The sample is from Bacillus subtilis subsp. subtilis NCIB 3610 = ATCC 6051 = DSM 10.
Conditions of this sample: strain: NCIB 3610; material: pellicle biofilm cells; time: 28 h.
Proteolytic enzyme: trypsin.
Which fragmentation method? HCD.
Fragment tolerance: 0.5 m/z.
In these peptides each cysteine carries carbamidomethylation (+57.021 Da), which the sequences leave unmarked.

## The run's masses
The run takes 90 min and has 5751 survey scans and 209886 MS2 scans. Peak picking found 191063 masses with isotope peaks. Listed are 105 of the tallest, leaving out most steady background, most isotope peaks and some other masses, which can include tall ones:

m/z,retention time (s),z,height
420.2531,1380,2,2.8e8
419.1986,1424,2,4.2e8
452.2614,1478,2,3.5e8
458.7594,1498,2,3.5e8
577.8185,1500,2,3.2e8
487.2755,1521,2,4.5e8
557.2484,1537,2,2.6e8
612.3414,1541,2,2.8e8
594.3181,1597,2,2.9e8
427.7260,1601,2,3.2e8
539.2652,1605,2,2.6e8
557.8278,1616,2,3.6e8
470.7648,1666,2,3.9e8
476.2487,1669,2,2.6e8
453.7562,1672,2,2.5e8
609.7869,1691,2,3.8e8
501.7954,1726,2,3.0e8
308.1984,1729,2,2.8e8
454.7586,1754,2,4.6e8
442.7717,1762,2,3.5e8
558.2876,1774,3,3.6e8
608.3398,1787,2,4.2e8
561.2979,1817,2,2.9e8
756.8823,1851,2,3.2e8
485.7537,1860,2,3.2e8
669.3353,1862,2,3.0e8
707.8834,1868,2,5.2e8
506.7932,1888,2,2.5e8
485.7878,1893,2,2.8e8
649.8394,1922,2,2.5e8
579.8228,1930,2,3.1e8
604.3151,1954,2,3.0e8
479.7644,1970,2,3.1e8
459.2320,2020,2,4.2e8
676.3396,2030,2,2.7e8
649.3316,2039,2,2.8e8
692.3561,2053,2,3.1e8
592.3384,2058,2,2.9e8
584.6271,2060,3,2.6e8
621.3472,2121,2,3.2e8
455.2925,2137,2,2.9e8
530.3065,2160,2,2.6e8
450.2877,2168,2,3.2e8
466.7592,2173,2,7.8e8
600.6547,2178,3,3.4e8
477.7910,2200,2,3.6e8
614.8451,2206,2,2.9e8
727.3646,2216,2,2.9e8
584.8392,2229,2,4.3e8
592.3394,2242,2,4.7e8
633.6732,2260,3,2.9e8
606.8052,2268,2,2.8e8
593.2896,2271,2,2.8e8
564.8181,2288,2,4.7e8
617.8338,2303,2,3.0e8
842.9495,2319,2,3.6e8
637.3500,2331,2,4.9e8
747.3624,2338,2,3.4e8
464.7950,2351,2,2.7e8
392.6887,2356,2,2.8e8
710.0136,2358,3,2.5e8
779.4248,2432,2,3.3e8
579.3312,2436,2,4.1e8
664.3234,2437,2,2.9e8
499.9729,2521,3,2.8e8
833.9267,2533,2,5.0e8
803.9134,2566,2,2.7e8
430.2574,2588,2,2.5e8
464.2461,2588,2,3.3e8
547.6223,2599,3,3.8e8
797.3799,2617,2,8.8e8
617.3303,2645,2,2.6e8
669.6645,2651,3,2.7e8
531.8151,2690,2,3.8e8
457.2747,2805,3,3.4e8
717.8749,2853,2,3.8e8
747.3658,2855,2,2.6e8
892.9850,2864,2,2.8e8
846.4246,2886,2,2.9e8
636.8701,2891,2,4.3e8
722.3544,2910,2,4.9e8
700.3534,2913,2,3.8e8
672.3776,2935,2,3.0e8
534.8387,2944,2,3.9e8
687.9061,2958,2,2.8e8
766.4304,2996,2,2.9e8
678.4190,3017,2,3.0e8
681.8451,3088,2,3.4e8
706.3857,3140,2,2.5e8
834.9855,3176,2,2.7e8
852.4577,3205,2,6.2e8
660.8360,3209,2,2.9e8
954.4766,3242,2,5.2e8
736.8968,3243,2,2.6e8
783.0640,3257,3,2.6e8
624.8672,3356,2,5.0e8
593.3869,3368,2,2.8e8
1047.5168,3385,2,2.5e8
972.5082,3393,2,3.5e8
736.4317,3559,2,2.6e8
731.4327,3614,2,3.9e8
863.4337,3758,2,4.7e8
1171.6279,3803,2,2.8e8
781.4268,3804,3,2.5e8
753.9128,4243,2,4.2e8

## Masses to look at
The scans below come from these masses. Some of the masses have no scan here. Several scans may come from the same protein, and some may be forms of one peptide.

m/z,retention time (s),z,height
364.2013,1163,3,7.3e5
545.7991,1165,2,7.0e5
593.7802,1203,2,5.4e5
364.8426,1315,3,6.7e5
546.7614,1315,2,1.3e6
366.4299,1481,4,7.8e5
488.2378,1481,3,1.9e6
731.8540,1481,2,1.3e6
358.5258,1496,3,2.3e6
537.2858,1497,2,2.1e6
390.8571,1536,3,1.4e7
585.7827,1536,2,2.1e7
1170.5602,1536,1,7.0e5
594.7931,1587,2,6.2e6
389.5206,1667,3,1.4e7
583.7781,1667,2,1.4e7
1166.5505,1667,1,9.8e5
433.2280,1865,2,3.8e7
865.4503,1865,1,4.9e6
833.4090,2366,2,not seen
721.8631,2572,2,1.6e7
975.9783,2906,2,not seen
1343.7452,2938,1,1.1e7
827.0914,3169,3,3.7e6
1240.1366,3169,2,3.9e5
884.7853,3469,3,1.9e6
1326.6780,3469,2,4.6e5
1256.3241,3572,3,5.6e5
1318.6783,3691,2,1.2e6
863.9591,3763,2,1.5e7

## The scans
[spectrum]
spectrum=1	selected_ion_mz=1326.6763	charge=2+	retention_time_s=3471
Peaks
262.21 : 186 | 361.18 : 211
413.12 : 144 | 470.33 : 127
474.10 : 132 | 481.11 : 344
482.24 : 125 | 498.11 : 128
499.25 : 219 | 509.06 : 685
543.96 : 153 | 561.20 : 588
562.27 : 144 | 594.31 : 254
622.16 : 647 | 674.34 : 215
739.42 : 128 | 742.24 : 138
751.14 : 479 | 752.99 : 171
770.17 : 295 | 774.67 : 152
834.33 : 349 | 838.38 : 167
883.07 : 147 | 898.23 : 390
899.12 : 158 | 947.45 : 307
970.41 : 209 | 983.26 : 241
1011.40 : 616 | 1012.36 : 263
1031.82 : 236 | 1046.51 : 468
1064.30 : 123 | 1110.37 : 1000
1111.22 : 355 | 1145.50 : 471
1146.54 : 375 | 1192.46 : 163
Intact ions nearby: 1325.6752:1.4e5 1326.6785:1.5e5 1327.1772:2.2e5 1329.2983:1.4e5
Rank 1: AGNEHLEM(ox)IVVPEWGSNVISLVDK (confidence 0.99)
From: Aldose 1-epimerase (galM, P39840)
Peak labels: {"262.21": "y2", "361.18": "y3", "474.10": "y4", "481.11": "a5", "509.06": "b5", "561.20": "y5", "562.27": "y5 isotope", "622.16": "b6", "674.34": "y6", "751.14": "b7", "898.23": "b8", "899.12": "b8 isotope", "983.26": "a9", "1011.40": "b9", "1012.36": "b9 isotope", "1046.51": "b19++", "1110.37": "b10", "1111.22": "b10 isotope", "1192.46": "b11-NH3"}

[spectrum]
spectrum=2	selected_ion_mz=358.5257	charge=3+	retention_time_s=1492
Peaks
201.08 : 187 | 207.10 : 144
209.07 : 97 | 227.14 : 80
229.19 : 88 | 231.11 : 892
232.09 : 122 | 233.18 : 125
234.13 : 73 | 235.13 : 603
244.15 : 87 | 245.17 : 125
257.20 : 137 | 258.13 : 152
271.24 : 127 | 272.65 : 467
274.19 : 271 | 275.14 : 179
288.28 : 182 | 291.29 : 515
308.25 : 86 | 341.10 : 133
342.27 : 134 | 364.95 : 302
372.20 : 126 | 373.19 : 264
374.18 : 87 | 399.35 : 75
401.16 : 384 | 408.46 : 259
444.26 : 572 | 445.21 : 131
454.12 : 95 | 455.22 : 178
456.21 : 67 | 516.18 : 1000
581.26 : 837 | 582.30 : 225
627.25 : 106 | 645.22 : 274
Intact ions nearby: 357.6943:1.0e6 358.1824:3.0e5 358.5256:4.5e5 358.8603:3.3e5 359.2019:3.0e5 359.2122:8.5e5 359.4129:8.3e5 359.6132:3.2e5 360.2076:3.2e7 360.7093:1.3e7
Rank 1: (pyro)-QFPHHAVVR (confidence 0.95)
From: Aldose 1-epimerase (galM, P39840)
Peak labels: {"231.11": "a2", "272.65": "y7+++", "274.19": "y2", "291.29": "y5++", "342.27": "b6-H2O++", "373.19": "y3", "374.18": "y3 isotope", "399.35": "y7-H2O++", "401.16": "b7++", "408.46": "y7++", "444.26": "y4", "445.21": "y4 isotope", "581.26": "y5", "582.30": "y5 isotope"}

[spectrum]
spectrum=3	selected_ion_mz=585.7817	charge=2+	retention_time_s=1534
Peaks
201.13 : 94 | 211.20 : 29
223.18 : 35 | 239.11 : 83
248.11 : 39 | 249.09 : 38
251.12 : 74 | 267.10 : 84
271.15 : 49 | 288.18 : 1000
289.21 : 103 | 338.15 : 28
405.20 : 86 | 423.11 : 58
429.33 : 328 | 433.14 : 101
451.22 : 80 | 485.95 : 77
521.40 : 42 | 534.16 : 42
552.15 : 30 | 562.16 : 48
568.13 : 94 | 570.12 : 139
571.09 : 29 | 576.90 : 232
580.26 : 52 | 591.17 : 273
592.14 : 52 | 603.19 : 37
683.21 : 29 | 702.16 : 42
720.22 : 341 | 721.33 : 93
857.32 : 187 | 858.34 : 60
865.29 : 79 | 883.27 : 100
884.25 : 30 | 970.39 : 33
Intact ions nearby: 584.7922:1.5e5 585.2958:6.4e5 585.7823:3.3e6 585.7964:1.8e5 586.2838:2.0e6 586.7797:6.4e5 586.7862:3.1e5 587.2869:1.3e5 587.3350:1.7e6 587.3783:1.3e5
Rank 1: EALHEGMDLR (confidence 0.99)
From: Aldose 1-epimerase (galM, P39840)
Peak labels: {"201.13": "b2", "271.15": "y2-NH3", "288.18": "y2", "423.11": "a4", "429.33": "y7++", "433.14": "b4-H2O", "451.22": "b4", "521.40": "y9++", "534.16": "y4", "552.15": "a5", "562.16": "b5-H2O", "576.90": "precursor-H2O++", "580.26": "b5", "591.17": "y5", "592.14": "y5 isotope", "720.22": "y6", "721.33": "y6 isotope", "857.32": "y7", "858.34": "y7 isotope", "865.29": "b8-H2O", "883.27": "b8", "884.25": "b8 isotope", "970.39": "y8"}

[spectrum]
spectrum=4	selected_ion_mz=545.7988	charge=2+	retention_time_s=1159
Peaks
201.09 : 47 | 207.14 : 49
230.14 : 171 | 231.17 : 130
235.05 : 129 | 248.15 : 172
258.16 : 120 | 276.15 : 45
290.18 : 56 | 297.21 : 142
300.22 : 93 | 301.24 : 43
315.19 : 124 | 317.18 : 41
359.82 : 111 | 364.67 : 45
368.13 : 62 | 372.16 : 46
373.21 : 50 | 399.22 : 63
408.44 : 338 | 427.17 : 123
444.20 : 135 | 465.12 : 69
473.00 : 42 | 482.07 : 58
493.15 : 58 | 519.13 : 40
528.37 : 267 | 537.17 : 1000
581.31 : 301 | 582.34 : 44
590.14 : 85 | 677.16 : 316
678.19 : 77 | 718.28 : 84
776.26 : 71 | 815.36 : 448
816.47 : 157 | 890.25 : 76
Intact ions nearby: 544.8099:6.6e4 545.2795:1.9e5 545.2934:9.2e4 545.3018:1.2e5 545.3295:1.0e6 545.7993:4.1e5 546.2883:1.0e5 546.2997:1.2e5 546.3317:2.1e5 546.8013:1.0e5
Compared with scan 2, this peptide measures about 17.03 Da heavier. Recurring here: that scan's y4, y5 and y7++.
Rank 1: QFPHHAVVR (confidence 0.99)
From: Aldose 1-epimerase (galM, P39840)
Peak labels: {"248.15": "a2", "258.16": "b2-H2O", "276.15": "b2", "359.82": "y6++ or b6++", "408.44": "y7++", "427.17": "y4-NH3", "444.20": "y4", "493.15": "b4-NH3", "581.31": "y5", "582.34": "y5 isotope", "718.28": "b6 or y6", "815.36": "y7", "816.47": "y7 isotope"}

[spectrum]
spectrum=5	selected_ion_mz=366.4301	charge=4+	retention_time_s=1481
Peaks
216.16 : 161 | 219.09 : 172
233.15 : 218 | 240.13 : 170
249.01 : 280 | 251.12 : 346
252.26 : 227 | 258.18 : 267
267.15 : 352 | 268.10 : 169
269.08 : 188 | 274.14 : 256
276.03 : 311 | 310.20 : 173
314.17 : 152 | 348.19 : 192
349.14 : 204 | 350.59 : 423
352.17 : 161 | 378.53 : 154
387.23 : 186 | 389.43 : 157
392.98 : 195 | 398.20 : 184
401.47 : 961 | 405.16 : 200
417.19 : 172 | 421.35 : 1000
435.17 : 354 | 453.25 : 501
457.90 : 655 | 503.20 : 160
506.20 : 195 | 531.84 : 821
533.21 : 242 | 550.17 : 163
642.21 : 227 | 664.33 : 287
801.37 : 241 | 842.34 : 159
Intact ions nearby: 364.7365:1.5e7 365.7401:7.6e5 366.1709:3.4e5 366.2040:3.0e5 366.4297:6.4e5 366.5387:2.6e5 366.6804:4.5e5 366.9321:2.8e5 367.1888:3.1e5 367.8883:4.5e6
Rank 1: SQDAFLHMKEEK (confidence 0.99)
From: Quinol oxidase subunit 1 (qoxB, P34956)
Peak labels: {"216.16": "b2", "267.15": "y4++", "276.03": "y2", "401.47": "y6++", "405.16": "y3", "457.90": "y7++", "533.21": "y4", "664.33": "y5", "801.37": "y6"}

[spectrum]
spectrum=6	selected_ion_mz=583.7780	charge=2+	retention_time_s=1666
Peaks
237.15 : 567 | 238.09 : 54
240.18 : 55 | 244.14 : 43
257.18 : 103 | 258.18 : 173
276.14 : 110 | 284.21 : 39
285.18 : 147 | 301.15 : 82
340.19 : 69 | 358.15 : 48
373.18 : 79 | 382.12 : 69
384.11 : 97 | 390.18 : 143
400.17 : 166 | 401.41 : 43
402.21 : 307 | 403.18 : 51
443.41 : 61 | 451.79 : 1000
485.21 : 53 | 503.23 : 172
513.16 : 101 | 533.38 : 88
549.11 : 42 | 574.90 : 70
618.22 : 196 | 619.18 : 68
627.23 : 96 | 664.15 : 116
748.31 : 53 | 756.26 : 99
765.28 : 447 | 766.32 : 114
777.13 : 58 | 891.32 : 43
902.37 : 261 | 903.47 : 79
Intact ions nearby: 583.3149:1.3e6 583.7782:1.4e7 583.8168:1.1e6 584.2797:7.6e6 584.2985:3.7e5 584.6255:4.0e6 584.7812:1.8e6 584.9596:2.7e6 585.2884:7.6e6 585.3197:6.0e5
Rank 1: TYHFDINEK (confidence 0.99)
From: Aldose 1-epimerase (galM, P39840)
Peak labels: {"237.15": "a2", "258.18": "y2-H2O", "276.14": "y2", "373.18": "y3-NH3", "384.11": "b3-H2O", "390.18": "y3", "402.21": "b3", "403.18": "b3 isotope", "451.79": "y7++", "485.21": "y4-H2O", "503.23": "y4", "533.38": "y8++", "549.11": "b4", "574.90": "precursor-H2O++", "618.22": "y5", "619.18": "y5 isotope", "664.15": "b5", "748.31": "y6-NH3", "765.28": "y6", "766.32": "y6 isotope", "891.32": "b7", "902.37": "y7", "903.47": "y7 isotope"}

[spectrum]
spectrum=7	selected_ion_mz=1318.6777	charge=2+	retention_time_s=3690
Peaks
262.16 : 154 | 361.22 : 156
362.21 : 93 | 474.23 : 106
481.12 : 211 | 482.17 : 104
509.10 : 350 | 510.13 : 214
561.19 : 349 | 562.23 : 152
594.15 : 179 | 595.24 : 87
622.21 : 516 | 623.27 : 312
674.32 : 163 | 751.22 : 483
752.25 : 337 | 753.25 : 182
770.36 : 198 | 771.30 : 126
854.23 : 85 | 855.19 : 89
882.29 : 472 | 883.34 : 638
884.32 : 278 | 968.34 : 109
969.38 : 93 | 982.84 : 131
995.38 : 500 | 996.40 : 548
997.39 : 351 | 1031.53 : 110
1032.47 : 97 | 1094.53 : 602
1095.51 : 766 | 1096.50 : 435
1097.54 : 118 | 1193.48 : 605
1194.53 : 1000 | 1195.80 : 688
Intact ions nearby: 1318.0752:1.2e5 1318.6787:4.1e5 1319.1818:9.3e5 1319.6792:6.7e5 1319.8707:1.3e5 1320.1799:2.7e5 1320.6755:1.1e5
Against scan 1, the neutral mass is about 16.00 Da lighter. The peaks in common include scan 1's b5, b6, b7, y2, y3, y4, y5 and y6. Shifted by that mass: scan 1's b8 to 882.29, b9 to 995.38, b10 to 1094.53.
Rank 1: AGNEHLEMIVVPEWGSNVISLVDK (confidence 0.99)
From: Aldose 1-epimerase (galM, P39840)
Peak labels: {"262.16": "y2", "361.22": "y3", "474.23": "y4", "481.12": "a5", "509.10": "b5", "561.19": "y5", "562.23": "y5 isotope", "594.15": "a6", "622.21": "b6", "674.32": "y6", "751.22": "b7", "854.23": "a8", "882.29": "b8", "995.38": "b9", "1031.53": "y10", "1094.53": "b10", "1193.48": "b11"}

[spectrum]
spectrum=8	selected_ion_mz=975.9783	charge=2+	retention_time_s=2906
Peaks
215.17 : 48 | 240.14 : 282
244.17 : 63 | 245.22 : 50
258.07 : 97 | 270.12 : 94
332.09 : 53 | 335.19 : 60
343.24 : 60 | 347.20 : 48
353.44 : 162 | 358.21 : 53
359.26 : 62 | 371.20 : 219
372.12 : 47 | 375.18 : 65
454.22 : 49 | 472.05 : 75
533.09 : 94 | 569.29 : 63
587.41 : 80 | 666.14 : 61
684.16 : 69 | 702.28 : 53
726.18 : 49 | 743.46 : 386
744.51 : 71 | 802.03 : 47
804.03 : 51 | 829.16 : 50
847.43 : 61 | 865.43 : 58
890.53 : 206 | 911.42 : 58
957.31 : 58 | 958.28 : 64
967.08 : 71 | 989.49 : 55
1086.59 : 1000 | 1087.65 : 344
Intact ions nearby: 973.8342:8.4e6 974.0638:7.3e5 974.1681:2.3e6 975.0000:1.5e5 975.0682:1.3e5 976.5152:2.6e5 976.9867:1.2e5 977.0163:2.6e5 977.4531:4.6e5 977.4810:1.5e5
Rank 1: EEVMSVEGSLSTIVDMPK (confidence 0.75); alternatively other (confidence 0.25)
From: DUF3238 domain-containing protein (QL281_22935, A0AAQ3EW05), if the peptide is right
Peak labels: {"244.17": "y2", "375.18": "y3", "702.28": "y6", "890.53": "y8", "911.42": "y17++", "967.08": "precursor-H2O++"}

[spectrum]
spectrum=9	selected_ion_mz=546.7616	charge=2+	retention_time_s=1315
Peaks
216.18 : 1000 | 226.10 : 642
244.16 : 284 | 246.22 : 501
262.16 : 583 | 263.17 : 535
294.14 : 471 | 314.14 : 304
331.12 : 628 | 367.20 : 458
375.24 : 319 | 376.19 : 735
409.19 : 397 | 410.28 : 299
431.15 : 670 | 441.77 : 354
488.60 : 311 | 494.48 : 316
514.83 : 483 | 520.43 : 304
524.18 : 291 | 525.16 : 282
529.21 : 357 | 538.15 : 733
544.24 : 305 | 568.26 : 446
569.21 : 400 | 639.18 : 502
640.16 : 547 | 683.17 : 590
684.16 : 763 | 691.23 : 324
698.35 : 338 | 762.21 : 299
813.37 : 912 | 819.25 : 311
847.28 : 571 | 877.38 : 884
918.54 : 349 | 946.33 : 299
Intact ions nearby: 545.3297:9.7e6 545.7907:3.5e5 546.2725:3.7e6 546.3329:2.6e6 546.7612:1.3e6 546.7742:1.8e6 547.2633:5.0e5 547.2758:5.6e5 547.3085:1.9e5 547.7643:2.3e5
Compared with scan 5, this peptide measures about 370.18 Da lighter. Shared peaks include that scan's b2. Moved by the same mass: that scan's y5 to 294.14 (y2 here), y6 to 431.15 (y3 here).
Rank 1: SQDAFLHM(ox)K (confidence 0.99)
From: Quinol oxidase subunit 1 (qoxB, P34956)
Peak labels: {"216.18": "b2", "294.14": "y2", "331.12": "b3", "431.15": "y3", "544.24": "y4", "691.23": "y5", "762.21": "y6", "877.38": "y7", "946.33": "b8"}

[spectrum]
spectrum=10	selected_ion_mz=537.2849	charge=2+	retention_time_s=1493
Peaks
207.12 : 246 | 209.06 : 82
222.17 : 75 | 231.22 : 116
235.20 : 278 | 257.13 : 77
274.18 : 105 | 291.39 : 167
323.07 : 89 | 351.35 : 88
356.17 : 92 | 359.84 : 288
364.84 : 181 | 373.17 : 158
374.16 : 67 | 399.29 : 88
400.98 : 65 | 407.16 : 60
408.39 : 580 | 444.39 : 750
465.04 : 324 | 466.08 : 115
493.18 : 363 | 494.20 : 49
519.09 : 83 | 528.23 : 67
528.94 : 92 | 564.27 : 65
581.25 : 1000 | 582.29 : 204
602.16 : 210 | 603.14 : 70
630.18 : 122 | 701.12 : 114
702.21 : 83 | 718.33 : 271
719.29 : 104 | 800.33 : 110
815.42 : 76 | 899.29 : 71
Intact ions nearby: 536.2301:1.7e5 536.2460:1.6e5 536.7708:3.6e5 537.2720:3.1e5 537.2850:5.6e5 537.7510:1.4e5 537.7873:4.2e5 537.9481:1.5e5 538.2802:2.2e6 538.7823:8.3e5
The same neutral mass as scan 2, at another charge and at about the same time. The peaks in common include that scan's y2, y3, y4, y5, y5++ and y7++.
Rank 1: (pyro)-QFPHHAVVR (confidence 0.99)
From: Aldose 1-epimerase (galM, P39840)
Peak labels: {"257.13": "y2-NH3", "274.18": "y2", "291.39": "y5++", "356.17": "b3 or y3-NH3", "359.84": "y6++", "373.17": "y3", "408.39": "y7++", "444.39": "y4", "493.18": "b4", "494.20": "b4 isotope", "528.23": "precursor-H2O++", "564.27": "y5-NH3", "581.25": "y5", "582.29": "y5 isotope", "630.18": "b5", "701.12": "b6", "718.33": "y6", "719.29": "y6 isotope", "800.33": "b7", "815.42": "y7", "899.29": "b8"}

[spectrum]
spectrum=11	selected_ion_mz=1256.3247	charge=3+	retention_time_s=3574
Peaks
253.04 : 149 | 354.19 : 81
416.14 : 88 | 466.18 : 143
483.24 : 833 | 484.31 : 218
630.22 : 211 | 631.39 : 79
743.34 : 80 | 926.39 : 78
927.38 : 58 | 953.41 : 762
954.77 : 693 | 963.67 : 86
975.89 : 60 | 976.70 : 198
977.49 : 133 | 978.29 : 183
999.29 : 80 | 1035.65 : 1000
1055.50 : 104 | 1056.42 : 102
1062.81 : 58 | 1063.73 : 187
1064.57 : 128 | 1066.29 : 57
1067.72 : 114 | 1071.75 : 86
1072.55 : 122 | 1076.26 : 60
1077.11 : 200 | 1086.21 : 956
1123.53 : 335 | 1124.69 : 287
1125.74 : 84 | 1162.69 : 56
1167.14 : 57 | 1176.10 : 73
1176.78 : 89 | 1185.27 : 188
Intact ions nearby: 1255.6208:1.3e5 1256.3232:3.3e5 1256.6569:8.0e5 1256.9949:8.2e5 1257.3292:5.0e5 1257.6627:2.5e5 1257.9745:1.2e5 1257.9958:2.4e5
Rank 1: TTNVQLLREPETAESFHDTPTLYGIPILFPPNR (confidence 0.90)
From: Aldose 1-epimerase (galM, P39840)
Peak labels: {"416.14": "b4", "466.18": "y4-NH3", "483.24": "y4", "484.31": "y4 isotope", "630.22": "y5", "631.39": "y5 isotope", "743.34": "y6", "926.39": "b8", "927.38": "b8 isotope", "953.41": "y8", "975.89": "y17++", "1055.50": "b9", "1123.53": "y10", "1124.69": "y10 isotope"}

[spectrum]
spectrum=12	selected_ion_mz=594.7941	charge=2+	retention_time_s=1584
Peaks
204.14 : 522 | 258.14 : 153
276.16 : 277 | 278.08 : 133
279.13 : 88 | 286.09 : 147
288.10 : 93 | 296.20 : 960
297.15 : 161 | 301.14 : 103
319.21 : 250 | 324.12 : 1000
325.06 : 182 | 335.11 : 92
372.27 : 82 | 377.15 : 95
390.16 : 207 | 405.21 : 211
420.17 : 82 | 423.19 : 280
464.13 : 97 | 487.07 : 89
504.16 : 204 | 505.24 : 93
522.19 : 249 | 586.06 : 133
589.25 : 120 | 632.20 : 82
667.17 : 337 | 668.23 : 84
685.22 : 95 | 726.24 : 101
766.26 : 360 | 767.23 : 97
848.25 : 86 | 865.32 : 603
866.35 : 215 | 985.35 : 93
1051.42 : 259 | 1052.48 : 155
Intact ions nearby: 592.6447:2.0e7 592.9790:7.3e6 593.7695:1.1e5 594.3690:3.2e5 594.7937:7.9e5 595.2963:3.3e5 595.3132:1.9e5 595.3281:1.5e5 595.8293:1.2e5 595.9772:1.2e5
Rank 1: HWVVYNADGK (confidence 0.99)
From: Aldose 1-epimerase (galM, P39840)
Peak labels: {"204.14": "y2", "296.20": "a2", "301.14": "y3-H2O", "319.21": "y3", "324.12": "b2", "390.16": "y4", "405.21": "b3-H2O", "423.19": "b3", "504.16": "y5 or b4-H2O", "522.19": "b4", "667.17": "y6", "668.23": "y6 isotope", "685.22": "b5", "766.26": "y7", "767.23": "y7 isotope", "865.32": "y8", "866.35": "y8 isotope", "985.35": "b8", "1051.42": "y9", "1052.48": "y9 isotope"}

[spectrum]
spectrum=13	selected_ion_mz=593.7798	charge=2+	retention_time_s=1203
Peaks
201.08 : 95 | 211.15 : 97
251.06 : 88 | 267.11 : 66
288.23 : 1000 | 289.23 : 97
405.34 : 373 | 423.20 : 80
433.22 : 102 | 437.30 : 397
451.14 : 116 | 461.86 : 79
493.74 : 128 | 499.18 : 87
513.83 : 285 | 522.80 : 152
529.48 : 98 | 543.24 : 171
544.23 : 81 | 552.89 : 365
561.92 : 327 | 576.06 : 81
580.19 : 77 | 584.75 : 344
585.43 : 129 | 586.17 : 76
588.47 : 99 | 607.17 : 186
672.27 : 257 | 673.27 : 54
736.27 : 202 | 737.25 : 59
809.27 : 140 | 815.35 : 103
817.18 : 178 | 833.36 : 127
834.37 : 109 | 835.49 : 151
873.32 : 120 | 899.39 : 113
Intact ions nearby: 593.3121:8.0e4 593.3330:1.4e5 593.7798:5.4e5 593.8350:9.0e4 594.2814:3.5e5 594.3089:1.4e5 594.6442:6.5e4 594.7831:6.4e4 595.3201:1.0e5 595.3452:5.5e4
Against scan 3, the neutral mass is about 16.00 Da heavier. Recurring here: that scan's b2, b4, b5 and y2. Shifted by that mass, divided by the ion's charge: scan 3's b8 to 899.39, y5 to 607.17, y6 to 736.27, y7 to 873.32, y7++ to 437.30.
Rank 1: EALHEGM(ox)DLR (confidence 0.99)
From: Aldose 1-epimerase (galM, P39840)
Peak labels: {"201.08": "b2", "288.23": "y2", "423.20": "a4", "433.22": "b4-H2O", "437.30": "y7++", "451.14": "b4", "493.74": "y8++", "529.48": "y9++", "580.19": "b5", "584.75": "precursor-H2O++", "607.17": "y5", "736.27": "y6", "737.25": "y6 isotope", "873.32": "y7", "899.39": "b8"}

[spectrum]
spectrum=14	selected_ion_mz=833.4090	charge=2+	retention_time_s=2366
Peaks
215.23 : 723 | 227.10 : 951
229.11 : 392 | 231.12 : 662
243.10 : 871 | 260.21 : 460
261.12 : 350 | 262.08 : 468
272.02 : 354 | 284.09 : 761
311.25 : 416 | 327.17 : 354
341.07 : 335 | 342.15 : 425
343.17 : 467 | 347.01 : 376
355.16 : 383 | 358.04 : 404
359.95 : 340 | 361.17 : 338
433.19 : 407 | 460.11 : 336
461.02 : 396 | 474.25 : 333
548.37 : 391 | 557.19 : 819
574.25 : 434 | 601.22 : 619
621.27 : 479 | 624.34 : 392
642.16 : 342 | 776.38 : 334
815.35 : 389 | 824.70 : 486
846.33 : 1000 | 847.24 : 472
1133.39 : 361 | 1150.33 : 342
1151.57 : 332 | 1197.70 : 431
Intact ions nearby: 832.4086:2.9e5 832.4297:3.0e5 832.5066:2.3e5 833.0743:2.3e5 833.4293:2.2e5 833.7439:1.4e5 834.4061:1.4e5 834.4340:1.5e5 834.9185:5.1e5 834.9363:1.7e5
Rank 1: NGEITEYGVDKVGER (confidence 0.55); alternatively other (confidence 0.45)
From: Stage V sporulation protein AE (spoVAEA, P40870), if the peptide is right
Peak labels: {"284.09": "b3-NH3", "460.11": "y4", "776.38": "y14++", "824.70": "precursor-H2O++", "1151.57": "y10"}

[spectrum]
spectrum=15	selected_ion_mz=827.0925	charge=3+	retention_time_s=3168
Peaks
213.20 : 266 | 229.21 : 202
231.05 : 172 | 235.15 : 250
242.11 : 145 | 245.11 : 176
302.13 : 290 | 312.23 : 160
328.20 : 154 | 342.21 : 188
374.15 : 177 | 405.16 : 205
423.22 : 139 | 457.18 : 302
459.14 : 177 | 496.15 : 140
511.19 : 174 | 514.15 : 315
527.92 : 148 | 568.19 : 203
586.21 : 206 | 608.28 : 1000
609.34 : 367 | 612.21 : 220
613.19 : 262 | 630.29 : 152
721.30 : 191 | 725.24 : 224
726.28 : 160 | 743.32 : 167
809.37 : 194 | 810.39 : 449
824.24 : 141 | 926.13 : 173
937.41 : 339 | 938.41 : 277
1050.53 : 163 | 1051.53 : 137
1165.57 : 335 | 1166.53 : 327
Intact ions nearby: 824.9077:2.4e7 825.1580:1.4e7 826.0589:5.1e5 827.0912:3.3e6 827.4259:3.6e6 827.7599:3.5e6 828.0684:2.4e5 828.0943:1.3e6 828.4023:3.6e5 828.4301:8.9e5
Rank 1: QTDEGVIVETEIDLSELPHVQK (confidence 0.90)
From: Aldose 1-epimerase (galM, P39840)
Peak labels: {"374.15": "y3", "457.18": "b4-NH3", "511.19": "y4", "514.15": "b5-NH3", "608.28": "y5", "609.34": "y5 isotope", "612.21": "b6-H2O", "613.19": "b6-NH3", "630.29": "b6", "721.30": "y6", "725.24": "b7-H2O", "743.32": "b7", "810.39": "y14-H2O++", "937.41": "y8", "1050.53": "y9", "1051.53": "y9 isotope", "1165.57": "y10"}

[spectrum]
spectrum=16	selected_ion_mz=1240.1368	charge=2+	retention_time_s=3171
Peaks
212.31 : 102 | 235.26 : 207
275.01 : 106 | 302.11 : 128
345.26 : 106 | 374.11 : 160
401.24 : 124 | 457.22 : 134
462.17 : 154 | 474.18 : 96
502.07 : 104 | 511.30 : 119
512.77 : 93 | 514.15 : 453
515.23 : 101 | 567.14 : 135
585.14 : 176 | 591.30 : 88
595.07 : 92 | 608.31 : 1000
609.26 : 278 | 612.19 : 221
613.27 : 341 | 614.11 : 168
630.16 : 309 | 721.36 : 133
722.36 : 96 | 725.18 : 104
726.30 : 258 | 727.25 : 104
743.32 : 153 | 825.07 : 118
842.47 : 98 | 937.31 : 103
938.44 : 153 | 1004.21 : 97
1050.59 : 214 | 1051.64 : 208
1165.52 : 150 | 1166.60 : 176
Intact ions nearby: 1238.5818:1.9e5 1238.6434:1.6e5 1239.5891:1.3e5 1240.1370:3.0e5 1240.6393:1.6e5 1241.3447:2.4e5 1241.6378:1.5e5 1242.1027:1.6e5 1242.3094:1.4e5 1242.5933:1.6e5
The same neutral mass as scan 15, in a different charge state and at about the same time. The peaks in common include scan 15's b7, y3, y4, y5, y6, y8, y9 and y10.
Rank 1: QTDEGVIVETEIDLSELPHVQK (confidence 0.99)
From: Aldose 1-epimerase (galM, P39840)
Peak labels: {"275.01": "y2", "374.11": "y3", "457.22": "b4-NH3", "474.18": "b4", "511.30": "y4", "514.15": "b5-NH3", "515.23": "b5-NH3 isotope", "591.30": "y5-NH3", "608.31": "y5", "609.26": "y5 isotope", "612.19": "b6-H2O", "613.27": "b6-NH3", "614.11": "b6-NH3 isotope", "630.16": "b6", "721.36": "y6", "726.30": "b7-NH3", "727.25": "b7-NH3 isotope", "743.32": "b7", "842.47": "b8", "937.31": "y8", "1050.59": "y9", "1165.52": "y10"}

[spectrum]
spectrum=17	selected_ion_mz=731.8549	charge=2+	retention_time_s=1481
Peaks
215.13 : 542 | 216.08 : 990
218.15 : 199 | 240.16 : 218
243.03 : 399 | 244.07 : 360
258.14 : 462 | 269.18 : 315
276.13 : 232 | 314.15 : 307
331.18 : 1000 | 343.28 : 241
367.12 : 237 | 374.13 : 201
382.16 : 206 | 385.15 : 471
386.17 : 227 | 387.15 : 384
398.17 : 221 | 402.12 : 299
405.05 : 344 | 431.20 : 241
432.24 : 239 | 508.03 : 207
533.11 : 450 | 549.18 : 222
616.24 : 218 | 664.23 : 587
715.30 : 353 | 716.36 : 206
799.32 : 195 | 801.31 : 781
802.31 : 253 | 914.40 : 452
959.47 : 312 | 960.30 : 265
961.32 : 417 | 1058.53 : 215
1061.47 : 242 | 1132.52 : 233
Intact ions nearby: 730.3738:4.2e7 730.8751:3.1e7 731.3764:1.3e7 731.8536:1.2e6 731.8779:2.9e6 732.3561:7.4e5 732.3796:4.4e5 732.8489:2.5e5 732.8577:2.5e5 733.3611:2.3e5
The same neutral mass as scan 5, at another charge and at about the same time. Shared peaks include that scan's b2, y2, y3, y4, y5 and y6.
Rank 1: SQDAFLHMKEEK (confidence 0.99)
From: Quinol oxidase subunit 1 (qoxB, P34956)
Peak labels: {"216.08": "b2", "276.13": "y2", "331.18": "b3", "374.13": "a4", "385.15": "b4-NH3", "387.15": "y3-H2O", "402.12": "b4", "405.05": "y3", "533.11": "y4", "549.18": "b5", "664.23": "y5", "799.32": "b7", "801.31": "y6", "802.31": "y6 isotope", "914.40": "y7", "1058.53": "b9", "1061.47": "y8", "1132.52": "y9"}

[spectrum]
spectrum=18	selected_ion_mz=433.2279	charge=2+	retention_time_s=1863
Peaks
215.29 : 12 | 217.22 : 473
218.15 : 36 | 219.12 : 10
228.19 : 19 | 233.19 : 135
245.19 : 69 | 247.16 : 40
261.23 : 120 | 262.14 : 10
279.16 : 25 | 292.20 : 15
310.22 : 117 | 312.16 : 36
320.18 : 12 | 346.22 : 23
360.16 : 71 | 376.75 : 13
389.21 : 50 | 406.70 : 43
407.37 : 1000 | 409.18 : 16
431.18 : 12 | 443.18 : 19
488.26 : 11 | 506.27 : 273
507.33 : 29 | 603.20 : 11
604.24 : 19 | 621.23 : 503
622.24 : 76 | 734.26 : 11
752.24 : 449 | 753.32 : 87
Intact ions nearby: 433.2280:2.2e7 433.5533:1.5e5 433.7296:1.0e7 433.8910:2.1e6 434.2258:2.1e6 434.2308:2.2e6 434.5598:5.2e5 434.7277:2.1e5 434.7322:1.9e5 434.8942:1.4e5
Rank 1: LMDVPYK (confidence 0.99)
From: Aldose 1-epimerase (galM, P39840)
Peak labels: {"217.22": "a2", "245.19": "b2", "310.22": "y2", "360.16": "b3", "389.21": "y3-H2O", "407.37": "y3", "506.27": "y4", "507.33": "y4 isotope", "621.23": "y5", "622.24": "y5 isotope", "752.24": "y6", "753.32": "y6 isotope"}

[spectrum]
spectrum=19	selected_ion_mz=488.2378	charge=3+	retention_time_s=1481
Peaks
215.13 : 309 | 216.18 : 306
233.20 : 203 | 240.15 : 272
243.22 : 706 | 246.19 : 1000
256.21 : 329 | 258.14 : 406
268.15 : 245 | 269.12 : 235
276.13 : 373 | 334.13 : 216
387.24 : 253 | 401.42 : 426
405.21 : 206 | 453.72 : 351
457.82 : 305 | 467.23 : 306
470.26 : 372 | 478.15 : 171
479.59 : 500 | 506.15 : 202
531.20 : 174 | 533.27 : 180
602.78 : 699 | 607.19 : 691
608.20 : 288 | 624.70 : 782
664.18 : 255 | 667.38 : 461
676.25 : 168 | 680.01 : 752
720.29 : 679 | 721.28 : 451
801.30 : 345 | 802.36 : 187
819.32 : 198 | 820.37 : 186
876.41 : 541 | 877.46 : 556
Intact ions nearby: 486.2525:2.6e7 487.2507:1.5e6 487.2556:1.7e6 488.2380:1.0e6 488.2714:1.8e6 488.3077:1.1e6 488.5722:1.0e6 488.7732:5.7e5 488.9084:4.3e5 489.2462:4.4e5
The same neutral mass as scan 5, in a different charge state and at about the same time. Shared peaks include that scan's y2, y3, y4, y5, y6, y6++ and y7++.
Rank 1: SQDAFLHMKEEK (confidence 0.99)
From: Quinol oxidase subunit 1 (qoxB, P34956)
Peak labels: {"268.15": "y6+++", "276.13": "y2", "387.24": "y3-H2O", "401.42": "y6++", "405.21": "y3", "457.82": "y7++", "531.20": "b5-H2O or y8++", "533.27": "y4", "624.70": "y10++", "664.18": "y5", "801.30": "y6", "802.36": "y6 isotope"}

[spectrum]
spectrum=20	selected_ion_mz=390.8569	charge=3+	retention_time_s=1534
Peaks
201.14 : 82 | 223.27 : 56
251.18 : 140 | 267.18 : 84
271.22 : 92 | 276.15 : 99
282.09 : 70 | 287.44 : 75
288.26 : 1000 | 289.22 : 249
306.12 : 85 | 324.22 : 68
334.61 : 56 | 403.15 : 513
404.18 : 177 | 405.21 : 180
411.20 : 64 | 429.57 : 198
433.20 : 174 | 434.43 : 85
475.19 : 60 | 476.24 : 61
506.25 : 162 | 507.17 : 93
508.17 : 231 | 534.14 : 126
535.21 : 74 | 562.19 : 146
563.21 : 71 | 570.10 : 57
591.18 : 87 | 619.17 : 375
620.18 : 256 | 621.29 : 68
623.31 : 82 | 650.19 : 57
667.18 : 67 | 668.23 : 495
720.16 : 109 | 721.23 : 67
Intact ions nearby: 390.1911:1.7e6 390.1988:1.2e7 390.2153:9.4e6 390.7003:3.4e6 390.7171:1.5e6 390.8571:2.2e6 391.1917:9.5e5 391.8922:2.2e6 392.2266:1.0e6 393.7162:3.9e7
The same neutral mass as scan 3, in a different charge state and at about the same time. The peaks in common include that scan's b2, y2, y4, y5, y6 and y7++.
Rank 1: EALHEGMDLR (confidence 0.99)
From: Aldose 1-epimerase (galM, P39840)
Peak labels: {"201.14": "b2", "288.26": "y2", "324.22": "y8+++", "403.15": "y3", "404.18": "y3 isotope", "429.57": "y7++", "433.20": "b4-H2O or b8-H2O++", "534.14": "y4", "562.19": "b5-H2O", "563.21": "b5-H2O isotope", "591.18": "y5", "619.17": "b6-H2O", "720.16": "y6", "721.23": "y6 isotope"}

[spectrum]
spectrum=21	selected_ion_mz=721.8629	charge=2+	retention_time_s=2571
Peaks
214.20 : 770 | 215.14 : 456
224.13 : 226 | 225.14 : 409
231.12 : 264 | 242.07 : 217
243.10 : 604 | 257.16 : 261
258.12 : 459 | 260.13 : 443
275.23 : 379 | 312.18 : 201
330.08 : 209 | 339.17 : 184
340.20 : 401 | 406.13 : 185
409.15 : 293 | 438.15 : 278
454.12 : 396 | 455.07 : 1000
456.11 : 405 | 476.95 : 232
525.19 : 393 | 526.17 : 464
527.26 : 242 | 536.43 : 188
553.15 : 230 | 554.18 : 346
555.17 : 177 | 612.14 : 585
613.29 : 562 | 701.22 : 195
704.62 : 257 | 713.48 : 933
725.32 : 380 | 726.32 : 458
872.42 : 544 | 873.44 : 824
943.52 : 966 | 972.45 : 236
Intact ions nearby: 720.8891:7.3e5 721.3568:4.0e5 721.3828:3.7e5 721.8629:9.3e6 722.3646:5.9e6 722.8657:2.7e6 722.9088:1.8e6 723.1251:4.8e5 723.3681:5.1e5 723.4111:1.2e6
Rank 1: QLDDVFLSSYQK (confidence 0.99)
From: Aldose 1-epimerase (galM, P39840)
Peak labels: {"214.20": "a2", "224.13": "b2-H2O", "242.07": "b2", "257.16": "y2-H2O", "275.23": "y2", "339.17": "b3-H2O", "438.15": "y3", "454.12": "b4-H2O", "525.19": "y4", "553.15": "b5-H2O", "554.18": "b5-NH3", "612.14": "y5", "701.22": "b6-NH3", "725.32": "y6", "872.42": "y7"}

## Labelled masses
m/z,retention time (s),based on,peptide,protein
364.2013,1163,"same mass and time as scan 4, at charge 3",QFPHHAVVR,galM
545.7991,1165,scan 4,QFPHHAVVR,galM
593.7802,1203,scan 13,EALHEGM(ox)DLR,galM
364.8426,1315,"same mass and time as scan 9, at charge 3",SQDAFLHM(ox)K,qoxB
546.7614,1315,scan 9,SQDAFLHM(ox)K,qoxB
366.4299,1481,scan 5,SQDAFLHMKEEK,qoxB
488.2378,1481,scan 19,SQDAFLHMKEEK,qoxB
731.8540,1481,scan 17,SQDAFLHMKEEK,qoxB
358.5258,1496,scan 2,(pyro)-QFPHHAVVR,galM
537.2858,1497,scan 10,(pyro)-QFPHHAVVR,galM
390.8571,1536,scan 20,EALHEGMDLR,galM
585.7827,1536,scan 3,EALHEGMDLR,galM
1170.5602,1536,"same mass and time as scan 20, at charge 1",EALHEGMDLR,galM
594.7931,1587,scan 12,HWVVYNADGK,galM
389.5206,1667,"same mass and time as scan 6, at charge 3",TYHFDINEK,galM
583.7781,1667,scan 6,TYHFDINEK,galM
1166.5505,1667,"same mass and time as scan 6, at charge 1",TYHFDINEK,galM
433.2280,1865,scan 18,LMDVPYK,galM
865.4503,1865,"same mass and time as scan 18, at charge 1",LMDVPYK,galM
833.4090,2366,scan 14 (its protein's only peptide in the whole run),NGEITEYGVDKVGER (uncertain),"spoVAEA, if the peptide is right (rests on one peptide)"
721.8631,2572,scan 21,QLDDVFLSSYQK,galM
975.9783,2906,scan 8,EEVMSVEGSLSTIVDMPK (uncertain),"DUF3238 domain-containing protein (A0AAQ3EW05), if the peptide is right"
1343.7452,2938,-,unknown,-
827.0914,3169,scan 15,QTDEGVIVETEIDLSELPHVQK,galM
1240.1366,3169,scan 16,QTDEGVIVETEIDLSELPHVQK,galM
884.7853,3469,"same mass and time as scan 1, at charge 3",AGNEHLEM(ox)IVVPEWGSNVISLVDK,galM
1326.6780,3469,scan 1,AGNEHLEM(ox)IVVPEWGSNVISLVDK,galM
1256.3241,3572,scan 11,TTNVQLLREPETAESFHDTPTLYGIPILFPPNR,galM
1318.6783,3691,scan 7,AGNEHLEMIVVPEWGSNVISLVDK,galM
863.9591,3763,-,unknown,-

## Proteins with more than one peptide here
- Scans 1, 2, 3, 4, 6, 7, 10, 11, 12, 13, 15, 16, 18, 20 and 21: 9 peptides of Aldose 1-epimerase (galM, P39840). These scans cover residues 18-74, 86-94, 116-146, 209-225, 228-239 and 267-276 of its 325 residues.
- Scans 5, 9, 17 and 19: 2 peptides of Quinol oxidase subunit 1 (qoxB, P34956). These scans cover residues 557-568 of its 649 residues.